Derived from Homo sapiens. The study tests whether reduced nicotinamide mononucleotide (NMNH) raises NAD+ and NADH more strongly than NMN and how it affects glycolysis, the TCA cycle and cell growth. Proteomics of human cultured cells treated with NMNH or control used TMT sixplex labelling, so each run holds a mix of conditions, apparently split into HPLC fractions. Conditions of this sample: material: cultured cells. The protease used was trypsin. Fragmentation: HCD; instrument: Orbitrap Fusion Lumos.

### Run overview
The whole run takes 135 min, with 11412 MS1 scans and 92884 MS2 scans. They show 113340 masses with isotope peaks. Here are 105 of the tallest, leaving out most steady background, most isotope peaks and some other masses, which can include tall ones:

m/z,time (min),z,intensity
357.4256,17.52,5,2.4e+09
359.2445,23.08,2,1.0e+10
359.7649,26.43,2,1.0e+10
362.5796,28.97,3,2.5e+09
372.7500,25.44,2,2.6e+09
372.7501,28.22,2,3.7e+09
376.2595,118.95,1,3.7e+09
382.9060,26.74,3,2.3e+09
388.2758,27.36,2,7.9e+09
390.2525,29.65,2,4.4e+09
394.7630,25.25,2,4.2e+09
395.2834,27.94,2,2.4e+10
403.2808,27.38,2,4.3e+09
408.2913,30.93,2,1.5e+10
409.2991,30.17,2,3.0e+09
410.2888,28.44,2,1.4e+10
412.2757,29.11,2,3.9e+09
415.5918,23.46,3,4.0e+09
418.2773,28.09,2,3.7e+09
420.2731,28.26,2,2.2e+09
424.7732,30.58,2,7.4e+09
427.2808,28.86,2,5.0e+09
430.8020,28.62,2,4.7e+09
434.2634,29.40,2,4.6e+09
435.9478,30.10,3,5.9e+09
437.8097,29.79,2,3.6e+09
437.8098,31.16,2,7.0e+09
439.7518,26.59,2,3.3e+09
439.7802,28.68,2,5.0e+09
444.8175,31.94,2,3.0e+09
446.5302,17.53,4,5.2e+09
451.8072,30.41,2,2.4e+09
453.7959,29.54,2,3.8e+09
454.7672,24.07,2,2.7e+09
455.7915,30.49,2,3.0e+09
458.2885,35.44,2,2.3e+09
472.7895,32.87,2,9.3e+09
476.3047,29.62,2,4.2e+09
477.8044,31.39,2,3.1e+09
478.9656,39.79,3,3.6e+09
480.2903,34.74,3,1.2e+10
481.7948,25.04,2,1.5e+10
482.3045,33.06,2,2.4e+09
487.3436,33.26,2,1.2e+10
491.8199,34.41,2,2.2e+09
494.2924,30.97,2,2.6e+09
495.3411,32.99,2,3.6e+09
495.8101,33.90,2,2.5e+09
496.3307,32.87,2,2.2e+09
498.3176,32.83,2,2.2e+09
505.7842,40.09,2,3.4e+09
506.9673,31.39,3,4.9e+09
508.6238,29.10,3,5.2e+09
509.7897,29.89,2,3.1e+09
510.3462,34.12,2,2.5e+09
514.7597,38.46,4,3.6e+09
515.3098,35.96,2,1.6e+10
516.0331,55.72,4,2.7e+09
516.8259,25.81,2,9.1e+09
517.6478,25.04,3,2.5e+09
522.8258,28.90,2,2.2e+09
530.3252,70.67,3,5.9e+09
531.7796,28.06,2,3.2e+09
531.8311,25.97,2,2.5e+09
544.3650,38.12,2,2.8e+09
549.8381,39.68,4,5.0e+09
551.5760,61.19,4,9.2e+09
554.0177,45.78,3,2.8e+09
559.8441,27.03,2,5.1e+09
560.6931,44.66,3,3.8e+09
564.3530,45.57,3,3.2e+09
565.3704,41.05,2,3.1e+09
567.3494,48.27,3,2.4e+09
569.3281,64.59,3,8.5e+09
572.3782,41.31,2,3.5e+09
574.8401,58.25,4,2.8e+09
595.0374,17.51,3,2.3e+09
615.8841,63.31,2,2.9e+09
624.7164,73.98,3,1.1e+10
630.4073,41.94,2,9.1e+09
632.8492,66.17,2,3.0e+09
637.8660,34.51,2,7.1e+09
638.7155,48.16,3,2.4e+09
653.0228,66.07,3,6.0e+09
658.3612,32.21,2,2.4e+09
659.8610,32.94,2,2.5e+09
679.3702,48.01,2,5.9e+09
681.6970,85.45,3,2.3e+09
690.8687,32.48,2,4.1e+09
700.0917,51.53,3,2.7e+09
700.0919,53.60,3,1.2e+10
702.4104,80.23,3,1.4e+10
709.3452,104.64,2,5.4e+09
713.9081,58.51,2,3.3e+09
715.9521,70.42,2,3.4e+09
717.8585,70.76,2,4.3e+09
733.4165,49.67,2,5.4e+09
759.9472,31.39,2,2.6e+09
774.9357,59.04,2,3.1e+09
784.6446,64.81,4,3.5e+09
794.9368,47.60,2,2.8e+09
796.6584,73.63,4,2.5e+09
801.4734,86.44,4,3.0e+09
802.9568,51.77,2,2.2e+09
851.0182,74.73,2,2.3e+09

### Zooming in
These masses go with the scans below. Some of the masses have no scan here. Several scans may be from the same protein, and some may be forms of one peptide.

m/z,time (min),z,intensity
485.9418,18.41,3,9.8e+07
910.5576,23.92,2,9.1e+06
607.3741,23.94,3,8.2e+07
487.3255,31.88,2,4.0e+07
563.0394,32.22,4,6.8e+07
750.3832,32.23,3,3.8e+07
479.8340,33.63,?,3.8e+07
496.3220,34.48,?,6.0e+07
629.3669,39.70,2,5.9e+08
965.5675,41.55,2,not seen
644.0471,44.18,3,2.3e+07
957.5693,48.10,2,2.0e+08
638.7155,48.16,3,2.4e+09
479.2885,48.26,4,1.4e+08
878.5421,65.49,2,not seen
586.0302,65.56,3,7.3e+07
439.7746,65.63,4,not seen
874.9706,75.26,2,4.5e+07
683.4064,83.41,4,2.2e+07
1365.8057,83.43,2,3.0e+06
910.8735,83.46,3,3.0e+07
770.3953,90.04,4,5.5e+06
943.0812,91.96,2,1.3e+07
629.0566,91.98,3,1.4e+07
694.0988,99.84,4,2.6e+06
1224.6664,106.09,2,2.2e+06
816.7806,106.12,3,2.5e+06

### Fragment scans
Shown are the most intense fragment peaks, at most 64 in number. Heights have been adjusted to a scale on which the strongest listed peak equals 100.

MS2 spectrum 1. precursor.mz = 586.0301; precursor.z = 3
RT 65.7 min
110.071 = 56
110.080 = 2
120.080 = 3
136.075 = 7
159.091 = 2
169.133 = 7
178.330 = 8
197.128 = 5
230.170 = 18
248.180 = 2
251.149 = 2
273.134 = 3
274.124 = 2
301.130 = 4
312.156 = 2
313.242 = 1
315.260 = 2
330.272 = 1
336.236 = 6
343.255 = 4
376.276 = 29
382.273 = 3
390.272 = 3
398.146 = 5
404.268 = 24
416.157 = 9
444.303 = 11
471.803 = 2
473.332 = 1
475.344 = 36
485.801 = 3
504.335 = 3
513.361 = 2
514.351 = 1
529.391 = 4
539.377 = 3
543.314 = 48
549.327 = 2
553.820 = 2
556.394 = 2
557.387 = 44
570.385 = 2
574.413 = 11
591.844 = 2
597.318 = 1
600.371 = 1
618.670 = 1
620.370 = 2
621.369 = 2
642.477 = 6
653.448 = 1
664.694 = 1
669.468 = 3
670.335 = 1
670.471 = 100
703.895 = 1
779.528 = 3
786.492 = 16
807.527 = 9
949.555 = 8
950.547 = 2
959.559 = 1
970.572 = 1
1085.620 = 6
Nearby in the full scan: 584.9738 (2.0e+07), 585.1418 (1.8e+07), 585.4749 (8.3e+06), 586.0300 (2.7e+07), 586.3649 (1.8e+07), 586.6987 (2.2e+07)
Suggested sequence: [TMT6plex]-LTLLHYDPVVK[TMT6plex]
Confidence: 99%
Marked peaks:
  110.071 imm. H
  136.075 imm. Y
  169.133 int PV-CO
  197.128 int PV
  230.170 whole tag
  251.149 int LH
  273.134 int HY-CO
  301.130 int HY
  312.156 int DPV
  315.260 a1
  336.236 y4^2
  343.255 b1
  376.276 y1
  404.268 b5^2
  416.157 int HYD
  444.303 b2
  475.344 y2
  485.801 b6^2
  529.391 a3
  539.377 b3-H2O
  543.314 b7^2
  557.387 b3
  574.413 y3
  591.844 b8^2
  642.477 a4
  670.471 b4
  786.492 y5
  807.527 b5
  949.555 y6
  1085.620 b7

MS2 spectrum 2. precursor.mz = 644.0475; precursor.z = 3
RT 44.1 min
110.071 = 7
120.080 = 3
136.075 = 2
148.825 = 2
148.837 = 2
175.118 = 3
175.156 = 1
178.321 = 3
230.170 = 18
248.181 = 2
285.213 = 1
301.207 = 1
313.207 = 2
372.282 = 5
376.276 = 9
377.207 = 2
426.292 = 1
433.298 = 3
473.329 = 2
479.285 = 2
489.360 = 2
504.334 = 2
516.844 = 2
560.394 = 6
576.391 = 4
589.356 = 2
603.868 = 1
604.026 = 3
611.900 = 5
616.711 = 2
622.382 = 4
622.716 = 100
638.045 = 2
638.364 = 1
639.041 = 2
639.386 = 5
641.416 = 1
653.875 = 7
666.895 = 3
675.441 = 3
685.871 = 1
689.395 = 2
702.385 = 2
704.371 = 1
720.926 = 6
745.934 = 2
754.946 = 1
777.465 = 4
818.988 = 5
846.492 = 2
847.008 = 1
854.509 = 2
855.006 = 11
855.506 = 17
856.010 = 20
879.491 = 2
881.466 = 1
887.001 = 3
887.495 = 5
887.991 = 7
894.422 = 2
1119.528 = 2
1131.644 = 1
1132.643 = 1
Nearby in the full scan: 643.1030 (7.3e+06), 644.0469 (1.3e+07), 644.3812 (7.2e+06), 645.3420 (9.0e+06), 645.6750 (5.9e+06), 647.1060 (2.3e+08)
Suggested sequence: [TMT6plex]-M[Oxidation]IYASSK[TMT6plex]DAIK[TMT6plex]
Confidence: 90%
Marked peaks:
  136.075 imm. Y
  230.170 whole tag
  376.276 y1
  377.207 b1
  426.292 b2-CH4SO
  489.360 y2
  516.844 y5^2
  560.394 y3
  589.356 b3-CH4SO
  603.868 y7^2
  622.716 p-CH4SO^3
  638.045 p-H2O^3
  638.364 p-NH3^3
  639.386 y8^2
  685.871 b8^2
  720.926 y9^2
  777.465 y10^2

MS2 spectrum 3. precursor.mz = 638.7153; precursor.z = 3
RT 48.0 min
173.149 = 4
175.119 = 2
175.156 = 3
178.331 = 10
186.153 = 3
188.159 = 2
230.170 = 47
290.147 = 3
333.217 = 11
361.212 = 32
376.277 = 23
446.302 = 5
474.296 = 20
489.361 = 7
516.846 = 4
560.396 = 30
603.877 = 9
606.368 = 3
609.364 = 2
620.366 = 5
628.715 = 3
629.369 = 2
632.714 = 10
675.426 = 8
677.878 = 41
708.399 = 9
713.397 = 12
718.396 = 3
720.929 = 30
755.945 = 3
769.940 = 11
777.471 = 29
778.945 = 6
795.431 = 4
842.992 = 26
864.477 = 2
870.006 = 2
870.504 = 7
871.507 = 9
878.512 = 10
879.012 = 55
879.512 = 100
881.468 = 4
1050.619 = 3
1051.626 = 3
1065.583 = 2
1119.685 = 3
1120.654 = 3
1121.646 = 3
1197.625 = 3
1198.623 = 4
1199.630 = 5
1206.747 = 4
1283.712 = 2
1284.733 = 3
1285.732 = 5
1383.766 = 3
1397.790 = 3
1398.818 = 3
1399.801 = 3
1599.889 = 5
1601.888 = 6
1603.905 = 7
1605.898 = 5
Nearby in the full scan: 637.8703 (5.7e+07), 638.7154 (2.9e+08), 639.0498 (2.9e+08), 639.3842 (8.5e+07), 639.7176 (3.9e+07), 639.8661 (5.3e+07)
Against scan 2, this peptide measures about 16.00 Da lighter. The peaks in common include that scan's y1, y2, y3, y5^2, y7^2, y9^2 and y10^2. Shifted by that mass, divided by the ion's charge: scan 2's b1 to 361.212, b8^2 to 677.878.
Suggested sequence: [TMT6plex]-MIYASSK[TMT6plex]DAIK[TMT6plex]
Confidence: 99%
Marked peaks:
  230.170 whole tag
  333.217 a1
  361.212 b1
  376.277 y1
  446.302 a2
  474.296 b2
  489.361 y2
  516.846 y5^2
  560.396 y3
  603.877 y7^2
  609.364 a3
  620.366 b7^2
  632.714 p-H2O^3
  675.426 y4
  677.878 b8^2
  708.399 b4
  713.397 b9^2
  720.929 y9^2
  769.940 b10^2
  777.471 y10^2
  795.431 b5
  1206.747 y7

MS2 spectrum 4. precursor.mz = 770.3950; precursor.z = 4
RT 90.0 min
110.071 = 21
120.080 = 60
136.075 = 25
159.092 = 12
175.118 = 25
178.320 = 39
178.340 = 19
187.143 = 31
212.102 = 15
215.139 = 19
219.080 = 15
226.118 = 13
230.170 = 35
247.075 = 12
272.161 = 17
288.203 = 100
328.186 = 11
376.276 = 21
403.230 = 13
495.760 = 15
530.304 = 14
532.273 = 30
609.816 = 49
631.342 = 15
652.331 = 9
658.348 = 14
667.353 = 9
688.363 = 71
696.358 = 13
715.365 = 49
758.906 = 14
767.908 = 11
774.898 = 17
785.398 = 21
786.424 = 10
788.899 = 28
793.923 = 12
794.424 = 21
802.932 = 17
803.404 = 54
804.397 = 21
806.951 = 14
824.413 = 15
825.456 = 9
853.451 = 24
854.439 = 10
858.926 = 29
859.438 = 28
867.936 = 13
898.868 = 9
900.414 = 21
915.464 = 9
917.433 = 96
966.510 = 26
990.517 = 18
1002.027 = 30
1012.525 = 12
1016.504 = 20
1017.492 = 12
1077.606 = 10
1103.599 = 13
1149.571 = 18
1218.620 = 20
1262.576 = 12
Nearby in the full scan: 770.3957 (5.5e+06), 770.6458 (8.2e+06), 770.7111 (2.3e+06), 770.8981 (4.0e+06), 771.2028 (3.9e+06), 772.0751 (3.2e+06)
Suggested sequence: TLGLYGK[TMT6plex]DQQEAALVDMVNDGVEDLR
Confidence: 99%
Marked peaks:
  136.075 imm. Y
  175.118 y1
  187.143 a2
  215.139 b2
  219.080 int DM-CO
  230.170 whole tag
  247.075 int DM
  272.161 b3
  288.203 y2
  328.186 int LVD
  403.230 y3
  530.304 b5-H2O
  532.273 y4
  631.342 y5
  688.363 y6
  758.906 b12-NH3^2
  793.923 b13-H2O^2
  794.424 b13-NH3^2
  802.932 b13^2
  900.414 y8-NH3
  917.433 y8
  966.510 b16^2
  1016.504 y9
  1077.606 b8
  1262.576 y11

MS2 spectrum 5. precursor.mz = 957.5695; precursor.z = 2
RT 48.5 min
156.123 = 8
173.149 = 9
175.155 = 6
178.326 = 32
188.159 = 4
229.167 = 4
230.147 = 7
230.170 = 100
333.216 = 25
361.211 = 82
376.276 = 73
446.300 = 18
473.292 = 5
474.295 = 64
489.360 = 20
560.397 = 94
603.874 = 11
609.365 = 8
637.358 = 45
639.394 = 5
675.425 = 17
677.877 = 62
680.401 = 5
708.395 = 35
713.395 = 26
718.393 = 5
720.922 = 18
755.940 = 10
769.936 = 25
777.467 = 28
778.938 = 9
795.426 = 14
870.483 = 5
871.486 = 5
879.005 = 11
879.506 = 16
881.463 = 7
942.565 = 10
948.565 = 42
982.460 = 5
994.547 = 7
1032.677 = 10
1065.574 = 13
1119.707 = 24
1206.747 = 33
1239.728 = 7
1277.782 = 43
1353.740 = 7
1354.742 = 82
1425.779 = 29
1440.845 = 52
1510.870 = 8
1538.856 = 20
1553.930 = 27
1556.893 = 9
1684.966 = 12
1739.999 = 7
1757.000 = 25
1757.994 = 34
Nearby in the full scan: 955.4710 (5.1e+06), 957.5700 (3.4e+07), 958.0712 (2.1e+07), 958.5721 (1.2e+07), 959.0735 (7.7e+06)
Same neutral mass as scan 3, in a different charge state. The peaks in common include that scan's y1, y2, y3, y4, y7, y7^2, y9^2 and y10^2.
Suggested sequence: [TMT6plex]-MIYASSK[TMT6plex]DAIK[TMT6plex]
Confidence: 99%
Marked peaks:
  230.170 whole tag
  333.216 a1
  361.211 b1
  376.276 y1
  446.300 a2
  473.292 int K[TMT6plex]D
  474.295 b2
  489.360 y2
  560.397 y3
  603.874 y7^2
  609.365 a3
  637.358 b3
  639.394 y8^2
  675.425 y4
  677.877 b8^2
  680.401 a4
  708.395 b4
  713.395 b9^2
  720.922 y9^2
  769.936 b10^2
  777.467 y10^2
  795.426 b5
  948.565 p-H2O^2
  1032.677 y5
  1119.707 y6
  1206.747 y7
  1239.728 b7
  1277.782 y8
  1354.742 b8
  1425.779 b9
  1440.845 y9
  1510.870 a10
  1538.856 b10
  1553.930 y10

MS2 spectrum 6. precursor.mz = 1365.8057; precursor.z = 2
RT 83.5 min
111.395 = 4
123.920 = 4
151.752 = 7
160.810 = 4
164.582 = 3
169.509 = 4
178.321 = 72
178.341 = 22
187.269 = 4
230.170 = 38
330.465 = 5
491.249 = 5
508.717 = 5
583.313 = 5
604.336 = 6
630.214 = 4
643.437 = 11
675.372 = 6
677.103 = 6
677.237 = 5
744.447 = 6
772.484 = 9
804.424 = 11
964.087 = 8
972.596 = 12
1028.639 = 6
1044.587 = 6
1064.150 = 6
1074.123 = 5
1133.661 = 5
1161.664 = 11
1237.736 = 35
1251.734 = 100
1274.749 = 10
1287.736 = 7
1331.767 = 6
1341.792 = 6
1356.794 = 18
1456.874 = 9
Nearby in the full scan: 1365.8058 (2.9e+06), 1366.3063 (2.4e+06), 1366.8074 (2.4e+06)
Suggested sequence: [TMT6plex]-C[Carbamidomethyl]TLAEK[TMT6plex]LGGSAVISLEGK[TMT6plex]PL
Confidence: 99%
Marked peaks:
  230.170 whole tag
  491.249 b2
  604.336 b3
  643.437 y4
  675.372 b4
  772.484 y5
  804.424 b5
  964.087 y15^2
  972.596 y7
  1028.639 y16^2
  1044.587 b16^2
  1064.150 y17^2
  1161.664 b6
  1251.734 b18^2
  1274.749 b7
  1331.767 b8
  1356.794 p-H2O^2
  1456.874 y13

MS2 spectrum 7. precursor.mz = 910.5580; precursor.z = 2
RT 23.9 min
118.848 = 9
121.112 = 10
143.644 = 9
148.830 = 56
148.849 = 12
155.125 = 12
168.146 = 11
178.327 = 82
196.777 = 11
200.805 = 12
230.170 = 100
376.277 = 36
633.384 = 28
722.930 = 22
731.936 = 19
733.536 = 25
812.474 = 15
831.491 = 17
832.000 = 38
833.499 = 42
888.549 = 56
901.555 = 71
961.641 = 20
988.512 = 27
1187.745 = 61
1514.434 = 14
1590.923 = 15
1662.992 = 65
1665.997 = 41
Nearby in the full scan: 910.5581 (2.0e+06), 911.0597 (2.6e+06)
Suggested sequence: [TMT6plex]-KSSTPEEVK[TMT6plex]K[TMT6plex]
Confidence: 80%
Other contenders: K[TMT6plex]SSTPEEVK[TMT6plex]K[TMT6plex] 10%
Same sequence; the site is what is uncertain.
Marked peaks (first sequence):
  230.170 whole tag
  376.277 y1
  633.384 b4
  722.930 b9^2
  731.936 y9^2
  733.536 y2
  812.474 int PEEVK[TMT6plex]
  901.555 p-H2O^2
  961.641 y4
  988.512 b7
  1187.745 y6

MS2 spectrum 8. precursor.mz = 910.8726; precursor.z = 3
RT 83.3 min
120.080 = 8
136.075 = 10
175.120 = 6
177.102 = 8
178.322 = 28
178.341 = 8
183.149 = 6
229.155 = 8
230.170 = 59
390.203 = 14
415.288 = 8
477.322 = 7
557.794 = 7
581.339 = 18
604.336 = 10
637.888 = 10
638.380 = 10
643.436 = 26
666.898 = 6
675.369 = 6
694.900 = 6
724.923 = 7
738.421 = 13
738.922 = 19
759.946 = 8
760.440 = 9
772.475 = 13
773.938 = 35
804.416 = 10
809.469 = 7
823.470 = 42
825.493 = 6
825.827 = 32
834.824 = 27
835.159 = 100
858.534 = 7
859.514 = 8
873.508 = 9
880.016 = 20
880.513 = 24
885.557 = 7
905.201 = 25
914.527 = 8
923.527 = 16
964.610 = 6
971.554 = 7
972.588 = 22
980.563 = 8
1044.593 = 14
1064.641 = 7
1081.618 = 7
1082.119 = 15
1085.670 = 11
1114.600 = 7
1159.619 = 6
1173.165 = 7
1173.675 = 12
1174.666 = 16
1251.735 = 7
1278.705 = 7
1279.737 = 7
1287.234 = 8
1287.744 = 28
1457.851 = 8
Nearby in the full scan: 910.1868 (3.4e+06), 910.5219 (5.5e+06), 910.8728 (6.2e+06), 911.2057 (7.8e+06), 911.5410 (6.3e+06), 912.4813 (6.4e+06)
Same neutral mass as scan 6, in a different charge state and at about the same time. The peaks in common include scan 6's b3, b4, b5, b16^2, b18^2, y4, y5 and y7.
Suggested sequence: [TMT6plex]-C[Carbamidomethyl]TLAEK[TMT6plex]LGGSAVISLEGK[TMT6plex]PL
Confidence: 99%
Marked peaks:
  229.155 y2
  230.170 whole tag
  390.203 b1
  581.339 b6^2
  604.336 b3
  637.888 b7^2
  643.436 y4
  675.369 b4
  694.900 b9^2
  738.421 b10^2
  738.922 b10^2 13C
  772.475 y5
  773.938 b11^2
  804.416 b5
  823.470 b12^2
  880.016 b13^2
  880.513 b13^2 13C
  885.557 y6
  905.201 p-NH3^3
  914.527 b14-H2O^2
  923.527 b14^2
  971.554 b15-NH3^2
  972.588 y7
  1044.593 b16^2
  1085.670 y8
  1251.735 b18^2

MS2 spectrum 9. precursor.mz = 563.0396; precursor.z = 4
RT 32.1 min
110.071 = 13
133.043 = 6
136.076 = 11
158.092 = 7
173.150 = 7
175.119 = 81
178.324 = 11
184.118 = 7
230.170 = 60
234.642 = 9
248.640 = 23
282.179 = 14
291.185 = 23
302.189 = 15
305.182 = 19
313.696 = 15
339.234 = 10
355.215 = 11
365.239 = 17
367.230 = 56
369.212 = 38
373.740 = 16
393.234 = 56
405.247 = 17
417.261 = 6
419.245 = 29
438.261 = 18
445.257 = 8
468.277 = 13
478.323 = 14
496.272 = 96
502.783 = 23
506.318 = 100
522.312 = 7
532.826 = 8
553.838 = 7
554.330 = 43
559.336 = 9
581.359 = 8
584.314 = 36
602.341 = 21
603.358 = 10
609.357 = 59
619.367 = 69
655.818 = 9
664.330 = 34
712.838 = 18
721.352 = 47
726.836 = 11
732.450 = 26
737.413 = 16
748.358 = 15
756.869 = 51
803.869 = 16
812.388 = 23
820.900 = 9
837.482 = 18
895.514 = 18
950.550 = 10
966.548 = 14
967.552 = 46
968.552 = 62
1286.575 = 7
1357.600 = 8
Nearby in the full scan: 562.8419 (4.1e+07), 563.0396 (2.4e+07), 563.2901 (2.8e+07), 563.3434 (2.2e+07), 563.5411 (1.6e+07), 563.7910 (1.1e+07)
Suggested sequence: [TMT6plex]-HELQANC[Carbamidomethyl]YEEVK[TMT6plex]DR
Confidence: 99%
Marked peaks:
  110.071 imm. H
  133.043 imm. C(cam)
  136.076 imm. Y
  158.092 y1-NH3
  175.119 y1
  184.118 b1^2
  230.170 whole tag
  248.640 b2^2
  305.182 b3^2
  339.234 a1
  367.230 b1
  369.212 b4^2
  373.740 y4^2
  438.261 y5^2
  468.277 a2
  496.272 b2
  502.783 y6^2
  581.359 a3
  584.314 y7^2
  609.357 b3
  655.818 y8-NH3^2
  664.330 y8^2
  712.838 y9-NH3^2
  721.352 y9^2
  737.413 b4
  748.358 y10-NH3^2
  756.869 y10^2
  812.388 y11-NH3^2
  820.900 y11^2
  1357.600 b9-NH3

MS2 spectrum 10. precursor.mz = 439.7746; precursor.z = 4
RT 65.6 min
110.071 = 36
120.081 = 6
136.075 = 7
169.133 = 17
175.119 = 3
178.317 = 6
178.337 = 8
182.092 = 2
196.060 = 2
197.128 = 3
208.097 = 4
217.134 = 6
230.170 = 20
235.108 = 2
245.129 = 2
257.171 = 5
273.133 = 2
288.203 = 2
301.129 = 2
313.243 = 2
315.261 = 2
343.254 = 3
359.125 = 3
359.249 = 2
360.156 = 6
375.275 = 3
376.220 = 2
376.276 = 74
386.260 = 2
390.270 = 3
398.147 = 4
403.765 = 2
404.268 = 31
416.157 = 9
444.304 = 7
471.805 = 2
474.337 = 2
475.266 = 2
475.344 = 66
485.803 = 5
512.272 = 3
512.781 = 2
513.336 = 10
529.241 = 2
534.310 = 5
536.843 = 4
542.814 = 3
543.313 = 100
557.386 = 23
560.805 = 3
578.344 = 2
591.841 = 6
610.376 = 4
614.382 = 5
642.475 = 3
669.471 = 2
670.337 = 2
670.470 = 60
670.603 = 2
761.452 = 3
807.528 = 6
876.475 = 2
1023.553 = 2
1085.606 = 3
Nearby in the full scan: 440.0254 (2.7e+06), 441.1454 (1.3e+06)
Same neutral mass as scan 1, at another charge and at about the same time. The peaks in common include that scan's b4, b5, b5^2, b6^2, b7^2, b8^2, y1 and y2.
Suggested sequence: [TMT6plex]-LTLLHYDPVVK[TMT6plex]
Confidence: 99%
Marked peaks:
  110.071 imm. H
  136.075 imm. Y
  169.133 int PV-CO
  197.128 int PV
  230.170 whole tag
  273.133 int HY-CO
  301.129 int HY
  315.261 a1
  343.254 b1
  359.249 y1-NH3
  376.276 y1
  404.268 b5^2
  416.157 int HYD
  444.304 b2
  475.344 y2
  485.803 b6^2
  529.241 int LHYD
  534.310 b7-H2O^2
  543.313 b7^2
  557.386 b3
  591.841 b8^2
  642.475 a4
  670.470 b4
  807.528 b5

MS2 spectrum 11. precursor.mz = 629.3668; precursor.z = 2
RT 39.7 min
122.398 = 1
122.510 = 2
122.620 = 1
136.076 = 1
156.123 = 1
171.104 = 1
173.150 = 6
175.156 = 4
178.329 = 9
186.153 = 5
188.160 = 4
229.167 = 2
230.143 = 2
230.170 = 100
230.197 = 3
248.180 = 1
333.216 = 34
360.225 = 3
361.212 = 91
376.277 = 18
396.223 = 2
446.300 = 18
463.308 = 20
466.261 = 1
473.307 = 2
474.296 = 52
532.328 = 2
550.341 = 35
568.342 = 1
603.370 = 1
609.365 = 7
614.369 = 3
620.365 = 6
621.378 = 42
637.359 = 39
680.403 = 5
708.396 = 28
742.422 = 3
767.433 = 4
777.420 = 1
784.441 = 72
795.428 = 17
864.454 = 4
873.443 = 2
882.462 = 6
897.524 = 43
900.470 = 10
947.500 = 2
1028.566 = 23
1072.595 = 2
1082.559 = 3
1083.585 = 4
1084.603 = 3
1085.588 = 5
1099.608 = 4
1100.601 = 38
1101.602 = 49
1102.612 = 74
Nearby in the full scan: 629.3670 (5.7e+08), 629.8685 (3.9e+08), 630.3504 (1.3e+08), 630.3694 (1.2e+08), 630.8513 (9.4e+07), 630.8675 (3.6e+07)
Compared with scan 3, this peptide measures about 656.41 Da lighter. Shared peaks include that scan's b1, b2, b4, b5 and y1. Shifted by that mass: that scan's y7 to 550.341 (y3 here).
Suggested sequence: [TMT6plex]-MIYASSK[TMT6plex]
Confidence: 99%
Marked peaks:
  136.076 imm. Y
  230.170 whole tag
  333.216 a1
  361.212 b1
  376.277 y1
  446.300 a2
  463.308 y2
  474.296 b2
  532.328 y3-H2O
  550.341 y3
  603.370 y4-H2O
  609.365 a3
  620.365 p-H2O^2
  621.378 y4
  637.359 b3
  680.403 a4
  708.396 b4
  767.433 a5
  777.420 b5-H2O
  784.441 y5
  795.428 b5
  864.454 b6-H2O
  882.462 b6
  897.524 y6

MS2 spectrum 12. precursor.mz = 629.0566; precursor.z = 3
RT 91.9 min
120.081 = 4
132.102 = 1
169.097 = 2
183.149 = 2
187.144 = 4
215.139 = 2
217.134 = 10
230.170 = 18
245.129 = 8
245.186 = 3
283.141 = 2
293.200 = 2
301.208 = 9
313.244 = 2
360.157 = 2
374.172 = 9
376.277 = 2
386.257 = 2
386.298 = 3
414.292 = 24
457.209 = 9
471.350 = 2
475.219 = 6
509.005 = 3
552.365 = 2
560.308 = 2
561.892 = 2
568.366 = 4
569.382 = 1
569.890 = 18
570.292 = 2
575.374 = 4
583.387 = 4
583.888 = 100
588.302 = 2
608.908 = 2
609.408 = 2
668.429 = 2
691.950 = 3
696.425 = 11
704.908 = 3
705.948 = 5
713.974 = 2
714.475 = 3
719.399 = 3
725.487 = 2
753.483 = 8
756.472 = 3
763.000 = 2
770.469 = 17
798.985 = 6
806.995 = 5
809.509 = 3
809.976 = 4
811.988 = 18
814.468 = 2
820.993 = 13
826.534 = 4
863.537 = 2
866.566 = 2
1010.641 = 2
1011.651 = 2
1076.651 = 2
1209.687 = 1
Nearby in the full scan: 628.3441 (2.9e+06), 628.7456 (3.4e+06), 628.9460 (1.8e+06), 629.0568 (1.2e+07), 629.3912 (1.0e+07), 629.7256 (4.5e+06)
Suggested sequence: [TMT6plex]-ALPGQLK[TMT6plex]PFETLL
Confidence: 99%
Marked peaks:
  120.081 imm. F
  132.102 y1
  187.144 int TL-CO
  215.139 int TL
  217.134 int PF-CO
  230.170 whole tag
  245.129 int PF
  245.186 y2
  283.141 int PGQ
  301.208 b1
  374.172 int PFE
  386.298 a2
  414.292 b2
  471.350 int LK[TMT6plex]
  475.219 int PFET
  568.366 b4
  575.374 b7-NH3^2
  583.888 b7^2
  588.302 int PFETL
  668.429 a5
  696.425 b5
  705.948 b9^2
  719.399 y6
  753.483 int PGQLK[TMT6plex]
  770.469 b10^2
  809.509 b6
  811.988 b11-H2O^2
  820.993 b11^2
  1076.651 y7

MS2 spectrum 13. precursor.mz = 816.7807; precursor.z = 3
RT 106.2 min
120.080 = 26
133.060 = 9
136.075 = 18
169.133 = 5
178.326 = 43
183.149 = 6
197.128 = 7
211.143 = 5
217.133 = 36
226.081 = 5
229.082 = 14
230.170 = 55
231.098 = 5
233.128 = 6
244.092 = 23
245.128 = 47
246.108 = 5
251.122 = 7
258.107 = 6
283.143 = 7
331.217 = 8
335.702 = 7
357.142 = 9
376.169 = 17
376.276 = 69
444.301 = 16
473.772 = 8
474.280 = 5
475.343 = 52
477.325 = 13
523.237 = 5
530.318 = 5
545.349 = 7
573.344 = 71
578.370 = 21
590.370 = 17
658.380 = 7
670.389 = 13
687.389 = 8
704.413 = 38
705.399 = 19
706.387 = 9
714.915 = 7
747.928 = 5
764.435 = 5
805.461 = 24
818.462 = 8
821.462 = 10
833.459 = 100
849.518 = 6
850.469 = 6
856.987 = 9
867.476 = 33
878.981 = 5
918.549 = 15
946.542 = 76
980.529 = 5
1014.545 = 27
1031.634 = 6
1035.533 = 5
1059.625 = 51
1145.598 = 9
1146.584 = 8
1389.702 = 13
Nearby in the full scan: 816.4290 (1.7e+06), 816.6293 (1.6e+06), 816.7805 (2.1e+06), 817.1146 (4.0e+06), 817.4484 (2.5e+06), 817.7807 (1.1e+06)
Suggested sequence: [TMT6plex]-TLEPYILPFMFYNDVK[TMT6plex]
Confidence: 99%
Marked peaks:
  120.080 imm. F
  136.075 imm. Y
  183.149 int LP-CO
  211.143 int LP
  217.133 int PF-CO
  230.170 whole tag
  245.128 int PF
  331.217 b1
  376.169 int PFM
  376.276 y1
  444.301 b2
  475.343 y2
  523.237 int PFMF
  545.349 a3
  573.344 b3
  590.370 y3
  670.389 b4
  687.389 y4-NH3
  704.413 y4
  805.461 a5
  833.459 b5
  867.476 y5
  918.549 a6
  946.542 b6
  1014.545 y6
  1031.634 a7
  1059.625 b7
  1389.702 y9

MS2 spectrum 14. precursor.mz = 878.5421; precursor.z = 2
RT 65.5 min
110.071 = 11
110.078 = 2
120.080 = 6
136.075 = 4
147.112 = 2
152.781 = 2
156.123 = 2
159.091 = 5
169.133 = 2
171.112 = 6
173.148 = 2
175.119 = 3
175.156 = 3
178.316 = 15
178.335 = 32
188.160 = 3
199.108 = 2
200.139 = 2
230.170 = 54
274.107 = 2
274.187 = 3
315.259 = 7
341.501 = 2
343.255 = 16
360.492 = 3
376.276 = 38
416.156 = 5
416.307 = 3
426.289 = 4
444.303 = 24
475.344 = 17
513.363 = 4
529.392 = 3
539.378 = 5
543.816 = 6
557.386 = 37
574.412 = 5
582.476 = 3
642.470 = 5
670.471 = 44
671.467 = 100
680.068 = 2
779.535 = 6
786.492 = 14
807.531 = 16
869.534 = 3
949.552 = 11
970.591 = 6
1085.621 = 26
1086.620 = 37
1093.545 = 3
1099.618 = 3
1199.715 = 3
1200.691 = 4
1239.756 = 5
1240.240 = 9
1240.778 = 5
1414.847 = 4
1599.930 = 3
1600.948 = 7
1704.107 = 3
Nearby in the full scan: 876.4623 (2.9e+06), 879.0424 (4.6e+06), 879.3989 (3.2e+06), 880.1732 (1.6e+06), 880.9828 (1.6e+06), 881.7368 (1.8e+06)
The same neutral mass as scan 10, in a different charge state and at about the same time. Recurring here: that scan's b1, b2, b3, b4, b5, y1 and y2.
Suggested sequence: [TMT6plex]-LTLLHYDPVVK[TMT6plex]
Confidence: 99%
Marked peaks:
  110.071 imm. H
  136.075 imm. Y
  230.170 whole tag
  315.259 a1
  343.255 b1
  376.276 y1
  416.156 int HYD
  416.307 a2
  426.289 b2-H2O
  444.303 b2
  475.344 y2
  529.392 a3
  539.378 b3-H2O
  543.816 y7^2
  557.386 b3
  574.412 y3
  670.471 b4
  671.467 y4
  779.535 a5
  786.492 y5
  807.531 b5
  869.534 p-H2O^2
  949.552 y6
  970.591 b6
  1085.621 b7
  1086.620 y7

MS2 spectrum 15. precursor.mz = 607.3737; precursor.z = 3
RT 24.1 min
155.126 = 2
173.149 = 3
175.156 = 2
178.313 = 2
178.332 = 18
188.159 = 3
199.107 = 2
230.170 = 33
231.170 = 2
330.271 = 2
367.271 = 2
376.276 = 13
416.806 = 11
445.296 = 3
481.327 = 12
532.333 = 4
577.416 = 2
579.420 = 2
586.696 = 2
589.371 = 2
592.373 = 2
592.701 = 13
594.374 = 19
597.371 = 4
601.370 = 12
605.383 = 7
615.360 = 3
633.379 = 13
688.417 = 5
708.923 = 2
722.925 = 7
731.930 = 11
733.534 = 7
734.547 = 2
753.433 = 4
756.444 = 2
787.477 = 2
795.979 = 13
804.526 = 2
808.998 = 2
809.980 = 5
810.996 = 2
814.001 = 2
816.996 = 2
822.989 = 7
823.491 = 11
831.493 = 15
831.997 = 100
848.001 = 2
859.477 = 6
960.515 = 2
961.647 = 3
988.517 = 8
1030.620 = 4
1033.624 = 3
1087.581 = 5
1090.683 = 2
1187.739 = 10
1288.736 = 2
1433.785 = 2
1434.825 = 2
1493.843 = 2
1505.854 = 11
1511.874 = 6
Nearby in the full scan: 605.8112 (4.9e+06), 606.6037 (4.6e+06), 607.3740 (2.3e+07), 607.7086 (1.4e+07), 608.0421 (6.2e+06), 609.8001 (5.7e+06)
Suggested sequence: K[TMT6plex]SSTPEEVK[TMT6plex]K[TMT6plex]
Confidence: 60%
Other contenders: [TMT6plex]-KSSTPEEVK[TMT6plex]K[TMT6plex] 40%
Same sequence; the site is what is uncertain.
Marked peaks (first sequence):
  230.170 whole tag
  330.271 a1
  367.271 y2^2
  376.276 y1
  416.806 y3^2
  445.296 b2
  481.327 y4^2
  532.333 b3
  594.374 y6^2
  601.370 p-H2O^3
  605.383 a4
  633.379 b4
  688.417 y8^2
  722.925 b9^2
  731.930 y9^2
  733.534 y2
  859.477 b6
  960.515 a7
  961.647 y4
  988.517 b7
  1087.581 b8
  1090.683 y5
  1187.739 y6

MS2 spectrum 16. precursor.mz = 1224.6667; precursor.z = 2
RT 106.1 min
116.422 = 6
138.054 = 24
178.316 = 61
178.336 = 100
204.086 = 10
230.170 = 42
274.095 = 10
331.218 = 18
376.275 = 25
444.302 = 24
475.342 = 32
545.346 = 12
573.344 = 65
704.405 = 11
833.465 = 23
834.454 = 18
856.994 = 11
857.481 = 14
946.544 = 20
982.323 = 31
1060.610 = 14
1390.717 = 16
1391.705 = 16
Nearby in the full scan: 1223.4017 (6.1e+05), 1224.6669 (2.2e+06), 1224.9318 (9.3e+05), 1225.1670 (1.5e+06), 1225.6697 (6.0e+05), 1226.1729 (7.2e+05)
Same neutral mass as scan 13, at another charge and at about the same time. Recurring here: scan 13's b1, b2, b3, b5, b6, y1 and y2.
Suggested sequence: [TMT6plex]-TLEPYILPFMFYNDVK[TMT6plex]
Confidence: 99%
Marked peaks:
  230.170 whole tag
  331.218 b1
  376.275 y1
  444.302 b2
  475.342 y2
  545.346 a3
  573.344 b3
  833.465 b5
  946.544 b6

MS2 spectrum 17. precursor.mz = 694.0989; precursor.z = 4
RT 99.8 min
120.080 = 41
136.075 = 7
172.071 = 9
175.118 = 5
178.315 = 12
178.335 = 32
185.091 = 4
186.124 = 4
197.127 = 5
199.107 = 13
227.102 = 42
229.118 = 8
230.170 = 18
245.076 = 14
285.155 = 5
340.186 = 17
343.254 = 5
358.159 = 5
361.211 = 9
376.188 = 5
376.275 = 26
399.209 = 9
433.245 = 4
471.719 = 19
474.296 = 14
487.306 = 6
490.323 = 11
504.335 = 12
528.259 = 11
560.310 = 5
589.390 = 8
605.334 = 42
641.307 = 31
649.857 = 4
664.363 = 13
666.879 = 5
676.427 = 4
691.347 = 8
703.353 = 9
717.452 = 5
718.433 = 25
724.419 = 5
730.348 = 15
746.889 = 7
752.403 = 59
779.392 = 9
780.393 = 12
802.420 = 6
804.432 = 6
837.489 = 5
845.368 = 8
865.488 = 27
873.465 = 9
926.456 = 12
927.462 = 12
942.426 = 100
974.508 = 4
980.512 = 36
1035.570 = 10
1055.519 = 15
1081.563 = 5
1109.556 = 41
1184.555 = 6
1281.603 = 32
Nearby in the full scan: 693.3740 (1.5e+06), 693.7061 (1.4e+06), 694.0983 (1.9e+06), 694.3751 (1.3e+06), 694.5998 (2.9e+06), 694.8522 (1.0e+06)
Suggested sequence: [TMT6plex]-MIMFLDELGNVPELPDTTEHSR
Confidence: 99%
Marked peaks:
  120.080 imm. F
  172.071 int GN
  175.118 y1
  197.127 int VP
  199.107 int PE-CO
  227.102 int PE
  229.118 int LD
  230.170 whole tag
  245.076 int DE
  285.155 int LGN
  340.186 int PEL
  358.159 int LDE
  361.211 b1
  376.188 int FLD
  399.209 y3
  471.719 y8^2
  474.296 b2
  605.334 b3
  641.307 y11^2
  730.348 y6
  752.403 b4
  837.489 a5
  845.368 y7
  865.488 b5
  942.426 y8
  980.512 b6
  1055.519 y9
  1081.563 a7
  1109.556 b7
  1184.555 y10
  1281.603 y11

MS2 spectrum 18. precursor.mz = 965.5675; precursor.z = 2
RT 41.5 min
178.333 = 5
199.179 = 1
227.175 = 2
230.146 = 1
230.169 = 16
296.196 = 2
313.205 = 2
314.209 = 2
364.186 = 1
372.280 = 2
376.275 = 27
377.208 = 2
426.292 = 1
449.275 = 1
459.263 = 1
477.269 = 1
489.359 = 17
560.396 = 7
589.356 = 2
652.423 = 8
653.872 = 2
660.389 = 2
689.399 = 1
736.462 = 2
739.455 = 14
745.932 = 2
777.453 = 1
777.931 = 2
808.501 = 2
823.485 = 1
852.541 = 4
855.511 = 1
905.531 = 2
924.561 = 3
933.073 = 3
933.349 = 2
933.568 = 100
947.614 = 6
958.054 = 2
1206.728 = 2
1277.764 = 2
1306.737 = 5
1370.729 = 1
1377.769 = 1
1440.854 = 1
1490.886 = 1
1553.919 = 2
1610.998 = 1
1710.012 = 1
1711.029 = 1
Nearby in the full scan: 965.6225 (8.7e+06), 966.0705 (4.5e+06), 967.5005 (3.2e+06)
The same neutral mass as scan 2, at another charge, but 3 min earlier. The peaks in common include scan 2's b1, y1, y2 and y3.
Suggested sequence: [TMT6plex]-M[Oxidation]IYASSK[TMT6plex]DAIK[TMT6plex]
Confidence: 99%
Marked peaks:
  230.169 whole tag
  376.275 y1
  377.208 b1
  426.292 b2-CH4SO
  489.359 y2
  560.396 y3
  589.356 b3-CH4SO
  660.389 b4-CH4SO
  777.931 b10^2
  933.568 p-CH4SO^2
  1206.728 y7
  1277.764 y8
  1306.737 b8-CH4SO
  1370.729 b8
  1377.769 b9-CH4SO
  1440.854 y9
  1553.919 y10

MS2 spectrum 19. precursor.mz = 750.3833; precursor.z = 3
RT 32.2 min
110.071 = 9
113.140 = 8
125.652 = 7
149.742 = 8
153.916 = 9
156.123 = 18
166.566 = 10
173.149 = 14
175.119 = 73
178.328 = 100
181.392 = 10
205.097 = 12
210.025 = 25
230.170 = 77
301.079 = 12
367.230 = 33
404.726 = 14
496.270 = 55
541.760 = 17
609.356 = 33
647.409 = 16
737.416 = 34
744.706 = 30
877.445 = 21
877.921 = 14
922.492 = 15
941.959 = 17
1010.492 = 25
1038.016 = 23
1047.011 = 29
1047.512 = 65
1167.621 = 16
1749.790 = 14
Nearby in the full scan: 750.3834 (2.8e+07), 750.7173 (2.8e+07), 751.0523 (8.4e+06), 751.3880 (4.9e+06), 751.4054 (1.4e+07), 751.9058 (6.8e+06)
The same neutral mass as scan 9, at another charge and at about the same time. Shared peaks include that scan's b1, b2, b3, b4 and y1.
Suggested sequence: [TMT6plex]-HELQANC[Carbamidomethyl]YEEVK[TMT6plex]DR
Confidence: 99%
Marked peaks:
  110.071 imm. H
  175.119 y1
  230.170 whole tag
  367.230 b1
  404.726 b5^2
  496.270 b2
  541.760 b7^2
  609.356 b3
  647.409 y3
  737.416 b4
  744.706 p-NH3^3
  877.445 y12^2
  922.492 b6
  941.959 y13^2
  1038.016 b13^2
  1167.621 y7

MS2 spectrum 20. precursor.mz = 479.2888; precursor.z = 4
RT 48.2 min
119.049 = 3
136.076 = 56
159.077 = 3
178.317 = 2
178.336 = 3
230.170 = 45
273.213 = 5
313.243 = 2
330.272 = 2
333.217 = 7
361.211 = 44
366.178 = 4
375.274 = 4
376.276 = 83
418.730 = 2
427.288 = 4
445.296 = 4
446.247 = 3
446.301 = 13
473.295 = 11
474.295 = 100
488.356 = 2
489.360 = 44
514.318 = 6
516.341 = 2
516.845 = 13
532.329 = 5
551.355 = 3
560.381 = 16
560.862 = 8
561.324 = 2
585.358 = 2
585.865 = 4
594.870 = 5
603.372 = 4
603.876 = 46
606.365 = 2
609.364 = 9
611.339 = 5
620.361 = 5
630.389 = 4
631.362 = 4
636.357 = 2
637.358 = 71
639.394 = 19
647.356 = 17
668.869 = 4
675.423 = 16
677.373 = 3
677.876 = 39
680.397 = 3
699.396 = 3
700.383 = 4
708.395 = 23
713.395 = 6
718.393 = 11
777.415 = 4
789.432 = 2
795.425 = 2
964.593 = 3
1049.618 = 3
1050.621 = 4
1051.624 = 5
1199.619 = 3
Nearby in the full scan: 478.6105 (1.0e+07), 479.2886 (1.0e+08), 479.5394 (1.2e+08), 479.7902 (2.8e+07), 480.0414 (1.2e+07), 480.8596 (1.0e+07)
The same neutral mass as scan 5, in a different charge state and at about the same time. Recurring here: that scan's b5, b8^2, b9^2, y1, y2, y4, y7^2 and y8^2.
Suggested sequence: [TMT6plex]-MIYASSK[TMT6plex]DAIK[TMT6plex]
Confidence: 99%
Marked peaks:
  136.076 imm. Y
  159.077 int AS
  230.170 whole tag
  333.217 a1
  361.211 b1
  376.276 y1
  427.288 int SK[TMT6plex]-H2O
  445.296 int SK[TMT6plex]
  446.301 a2
  473.295 int K[TMT6plex]D
  474.295 b2
  489.360 y2
  514.318 int SSK[TMT6plex]-H2O
  516.845 y5^2
  532.329 int SSK[TMT6plex]
  551.355 y6-H2O^2
  594.870 y7-H2O^2
  603.876 y7^2
  609.364 a3
  620.361 b7^2
  630.389 y8-H2O^2
  631.362 int SK[TMT6plex]DA
  637.358 b3
  639.394 y8^2
  647.356 int SSK[TMT6plex]D
  668.869 b8-H2O^2
  675.423 y4
  677.876 b8^2
  680.397 a4
  708.395 b4
  713.395 b9^2
  777.415 b5-H2O
  795.425 b5

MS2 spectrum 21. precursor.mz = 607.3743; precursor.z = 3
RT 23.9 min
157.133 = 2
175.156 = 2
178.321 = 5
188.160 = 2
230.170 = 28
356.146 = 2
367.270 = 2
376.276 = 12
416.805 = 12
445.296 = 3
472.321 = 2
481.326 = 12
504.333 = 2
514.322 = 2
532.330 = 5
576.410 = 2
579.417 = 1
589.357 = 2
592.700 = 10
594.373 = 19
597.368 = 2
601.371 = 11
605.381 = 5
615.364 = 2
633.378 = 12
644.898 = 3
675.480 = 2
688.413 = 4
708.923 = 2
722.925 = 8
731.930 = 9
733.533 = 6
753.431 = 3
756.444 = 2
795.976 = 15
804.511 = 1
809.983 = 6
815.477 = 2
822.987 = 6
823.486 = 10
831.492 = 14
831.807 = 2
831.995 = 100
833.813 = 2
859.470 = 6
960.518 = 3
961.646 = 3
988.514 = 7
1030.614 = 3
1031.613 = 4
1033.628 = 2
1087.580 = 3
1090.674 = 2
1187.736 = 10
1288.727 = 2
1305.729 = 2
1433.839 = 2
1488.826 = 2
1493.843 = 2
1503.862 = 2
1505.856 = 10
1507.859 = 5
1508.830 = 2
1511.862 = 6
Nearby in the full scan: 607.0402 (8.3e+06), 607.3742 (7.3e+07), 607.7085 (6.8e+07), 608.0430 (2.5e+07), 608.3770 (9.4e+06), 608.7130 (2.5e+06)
Suggested sequence: K[TMT6plex]SSTPEEVK[TMT6plex]K[TMT6plex]
Confidence: 60%
Other contenders: [TMT6plex]-KSSTPEEVK[TMT6plex]K[TMT6plex] 35%
Same sequence; the site is what is uncertain.
Marked peaks (first sequence):
  230.170 whole tag
  356.146 int PEE
  367.270 y2^2
  376.276 y1
  416.805 y3^2
  445.296 b2
  472.321 y4-H2O^2
  481.326 y4^2
  504.333 a3
  514.322 b3-H2O
  532.330 b3
  594.373 y6^2
  601.371 p-H2O^3
  605.381 a4
  615.364 b4-H2O
  633.378 b4
  644.898 y7^2
  688.413 y8^2
  722.925 b9^2
  731.930 y9^2
  733.533 y2
  859.470 b6
  960.518 a7
  961.646 y4
  988.514 b7
  1087.580 b8
  1187.736 y6

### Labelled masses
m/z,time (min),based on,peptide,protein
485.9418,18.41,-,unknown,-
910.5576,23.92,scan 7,[TMT6plex]-KSSTPEEVK[TMT6plex]K[TMT6plex] (site uncertain),CFL1
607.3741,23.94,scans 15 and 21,K[TMT6plex]SSTPEEVK[TMT6plex]K[TMT6plex] (site uncertain),CFL1
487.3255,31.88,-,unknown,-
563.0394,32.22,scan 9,[TMT6plex]-HELQANC[Carbamidomethyl]YEEVK[TMT6plex]DR,CFL1
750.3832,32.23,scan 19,[TMT6plex]-HELQANC[Carbamidomethyl]YEEVK[TMT6plex]DR,CFL1
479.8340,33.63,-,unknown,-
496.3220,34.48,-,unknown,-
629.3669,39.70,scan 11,[TMT6plex]-MIYASSK[TMT6plex],CFL1 (or a close relative)
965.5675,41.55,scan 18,[TMT6plex]-M[Oxidation]IYASSK[TMT6plex]DAIK[TMT6plex],CFL1 (or a close relative)
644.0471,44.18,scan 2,[TMT6plex]-M[Oxidation]IYASSK[TMT6plex]DAIK[TMT6plex],CFL1 (or a close relative)
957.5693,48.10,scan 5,[TMT6plex]-MIYASSK[TMT6plex]DAIK[TMT6plex],CFL1 (or a close relative)
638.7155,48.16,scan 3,[TMT6plex]-MIYASSK[TMT6plex]DAIK[TMT6plex],CFL1 (or a close relative)
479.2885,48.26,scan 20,[TMT6plex]-MIYASSK[TMT6plex]DAIK[TMT6plex],CFL1 (or a close relative)
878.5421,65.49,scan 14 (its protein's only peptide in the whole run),[TMT6plex]-LTLLHYDPVVK[TMT6plex],MRPL33 (rests on one peptide)
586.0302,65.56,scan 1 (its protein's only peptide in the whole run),[TMT6plex]-LTLLHYDPVVK[TMT6plex],MRPL33 (rests on one peptide)
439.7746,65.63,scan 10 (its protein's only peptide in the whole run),[TMT6plex]-LTLLHYDPVVK[TMT6plex],MRPL33 (rests on one peptide)
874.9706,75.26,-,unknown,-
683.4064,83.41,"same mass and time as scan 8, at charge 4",[TMT6plex]-C[Carbamidomethyl]TLAEK[TMT6plex]LGGSAVISLEGK[TMT6plex]PL,CFL1
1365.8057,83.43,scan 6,[TMT6plex]-C[Carbamidomethyl]TLAEK[TMT6plex]LGGSAVISLEGK[TMT6plex]PL,CFL1
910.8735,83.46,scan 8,[TMT6plex]-C[Carbamidomethyl]TLAEK[TMT6plex]LGGSAVISLEGK[TMT6plex]PL,CFL1
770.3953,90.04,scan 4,TLGLYGK[TMT6plex]DQQEAALVDMVNDGVEDLR,GSTP1
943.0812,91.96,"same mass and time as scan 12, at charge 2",[TMT6plex]-ALPGQLK[TMT6plex]PFETLL,GSTP1
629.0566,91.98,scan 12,[TMT6plex]-ALPGQLK[TMT6plex]PFETLL,GSTP1
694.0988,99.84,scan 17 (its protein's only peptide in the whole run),[TMT6plex]-MIMFLDELGNVPELPDTTEHSR,RASA1 (rests on one peptide)
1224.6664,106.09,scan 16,[TMT6plex]-TLEPYILPFMFYNDVK[TMT6plex],SMCHD1
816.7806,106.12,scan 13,[TMT6plex]-TLEPYILPFMFYNDVK[TMT6plex],SMCHD1

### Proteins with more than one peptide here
- Scans 2, 3, 5, 6, 7, 8, 9, 11, 15, 18, 19, 20 and 21: 5 peptides of Cofilin-1 (CFL1, P23528). These scans cover residues 22-31, 115-125 and 133-166 of its 166 residues. 2 of the peptides could also come from a close relative.
- Scans 4 and 12: 2 peptides of Glutathione S-transferase P (GSTP1, P09211). These scans cover residues 76-101 and 122-134 of its 210 residues.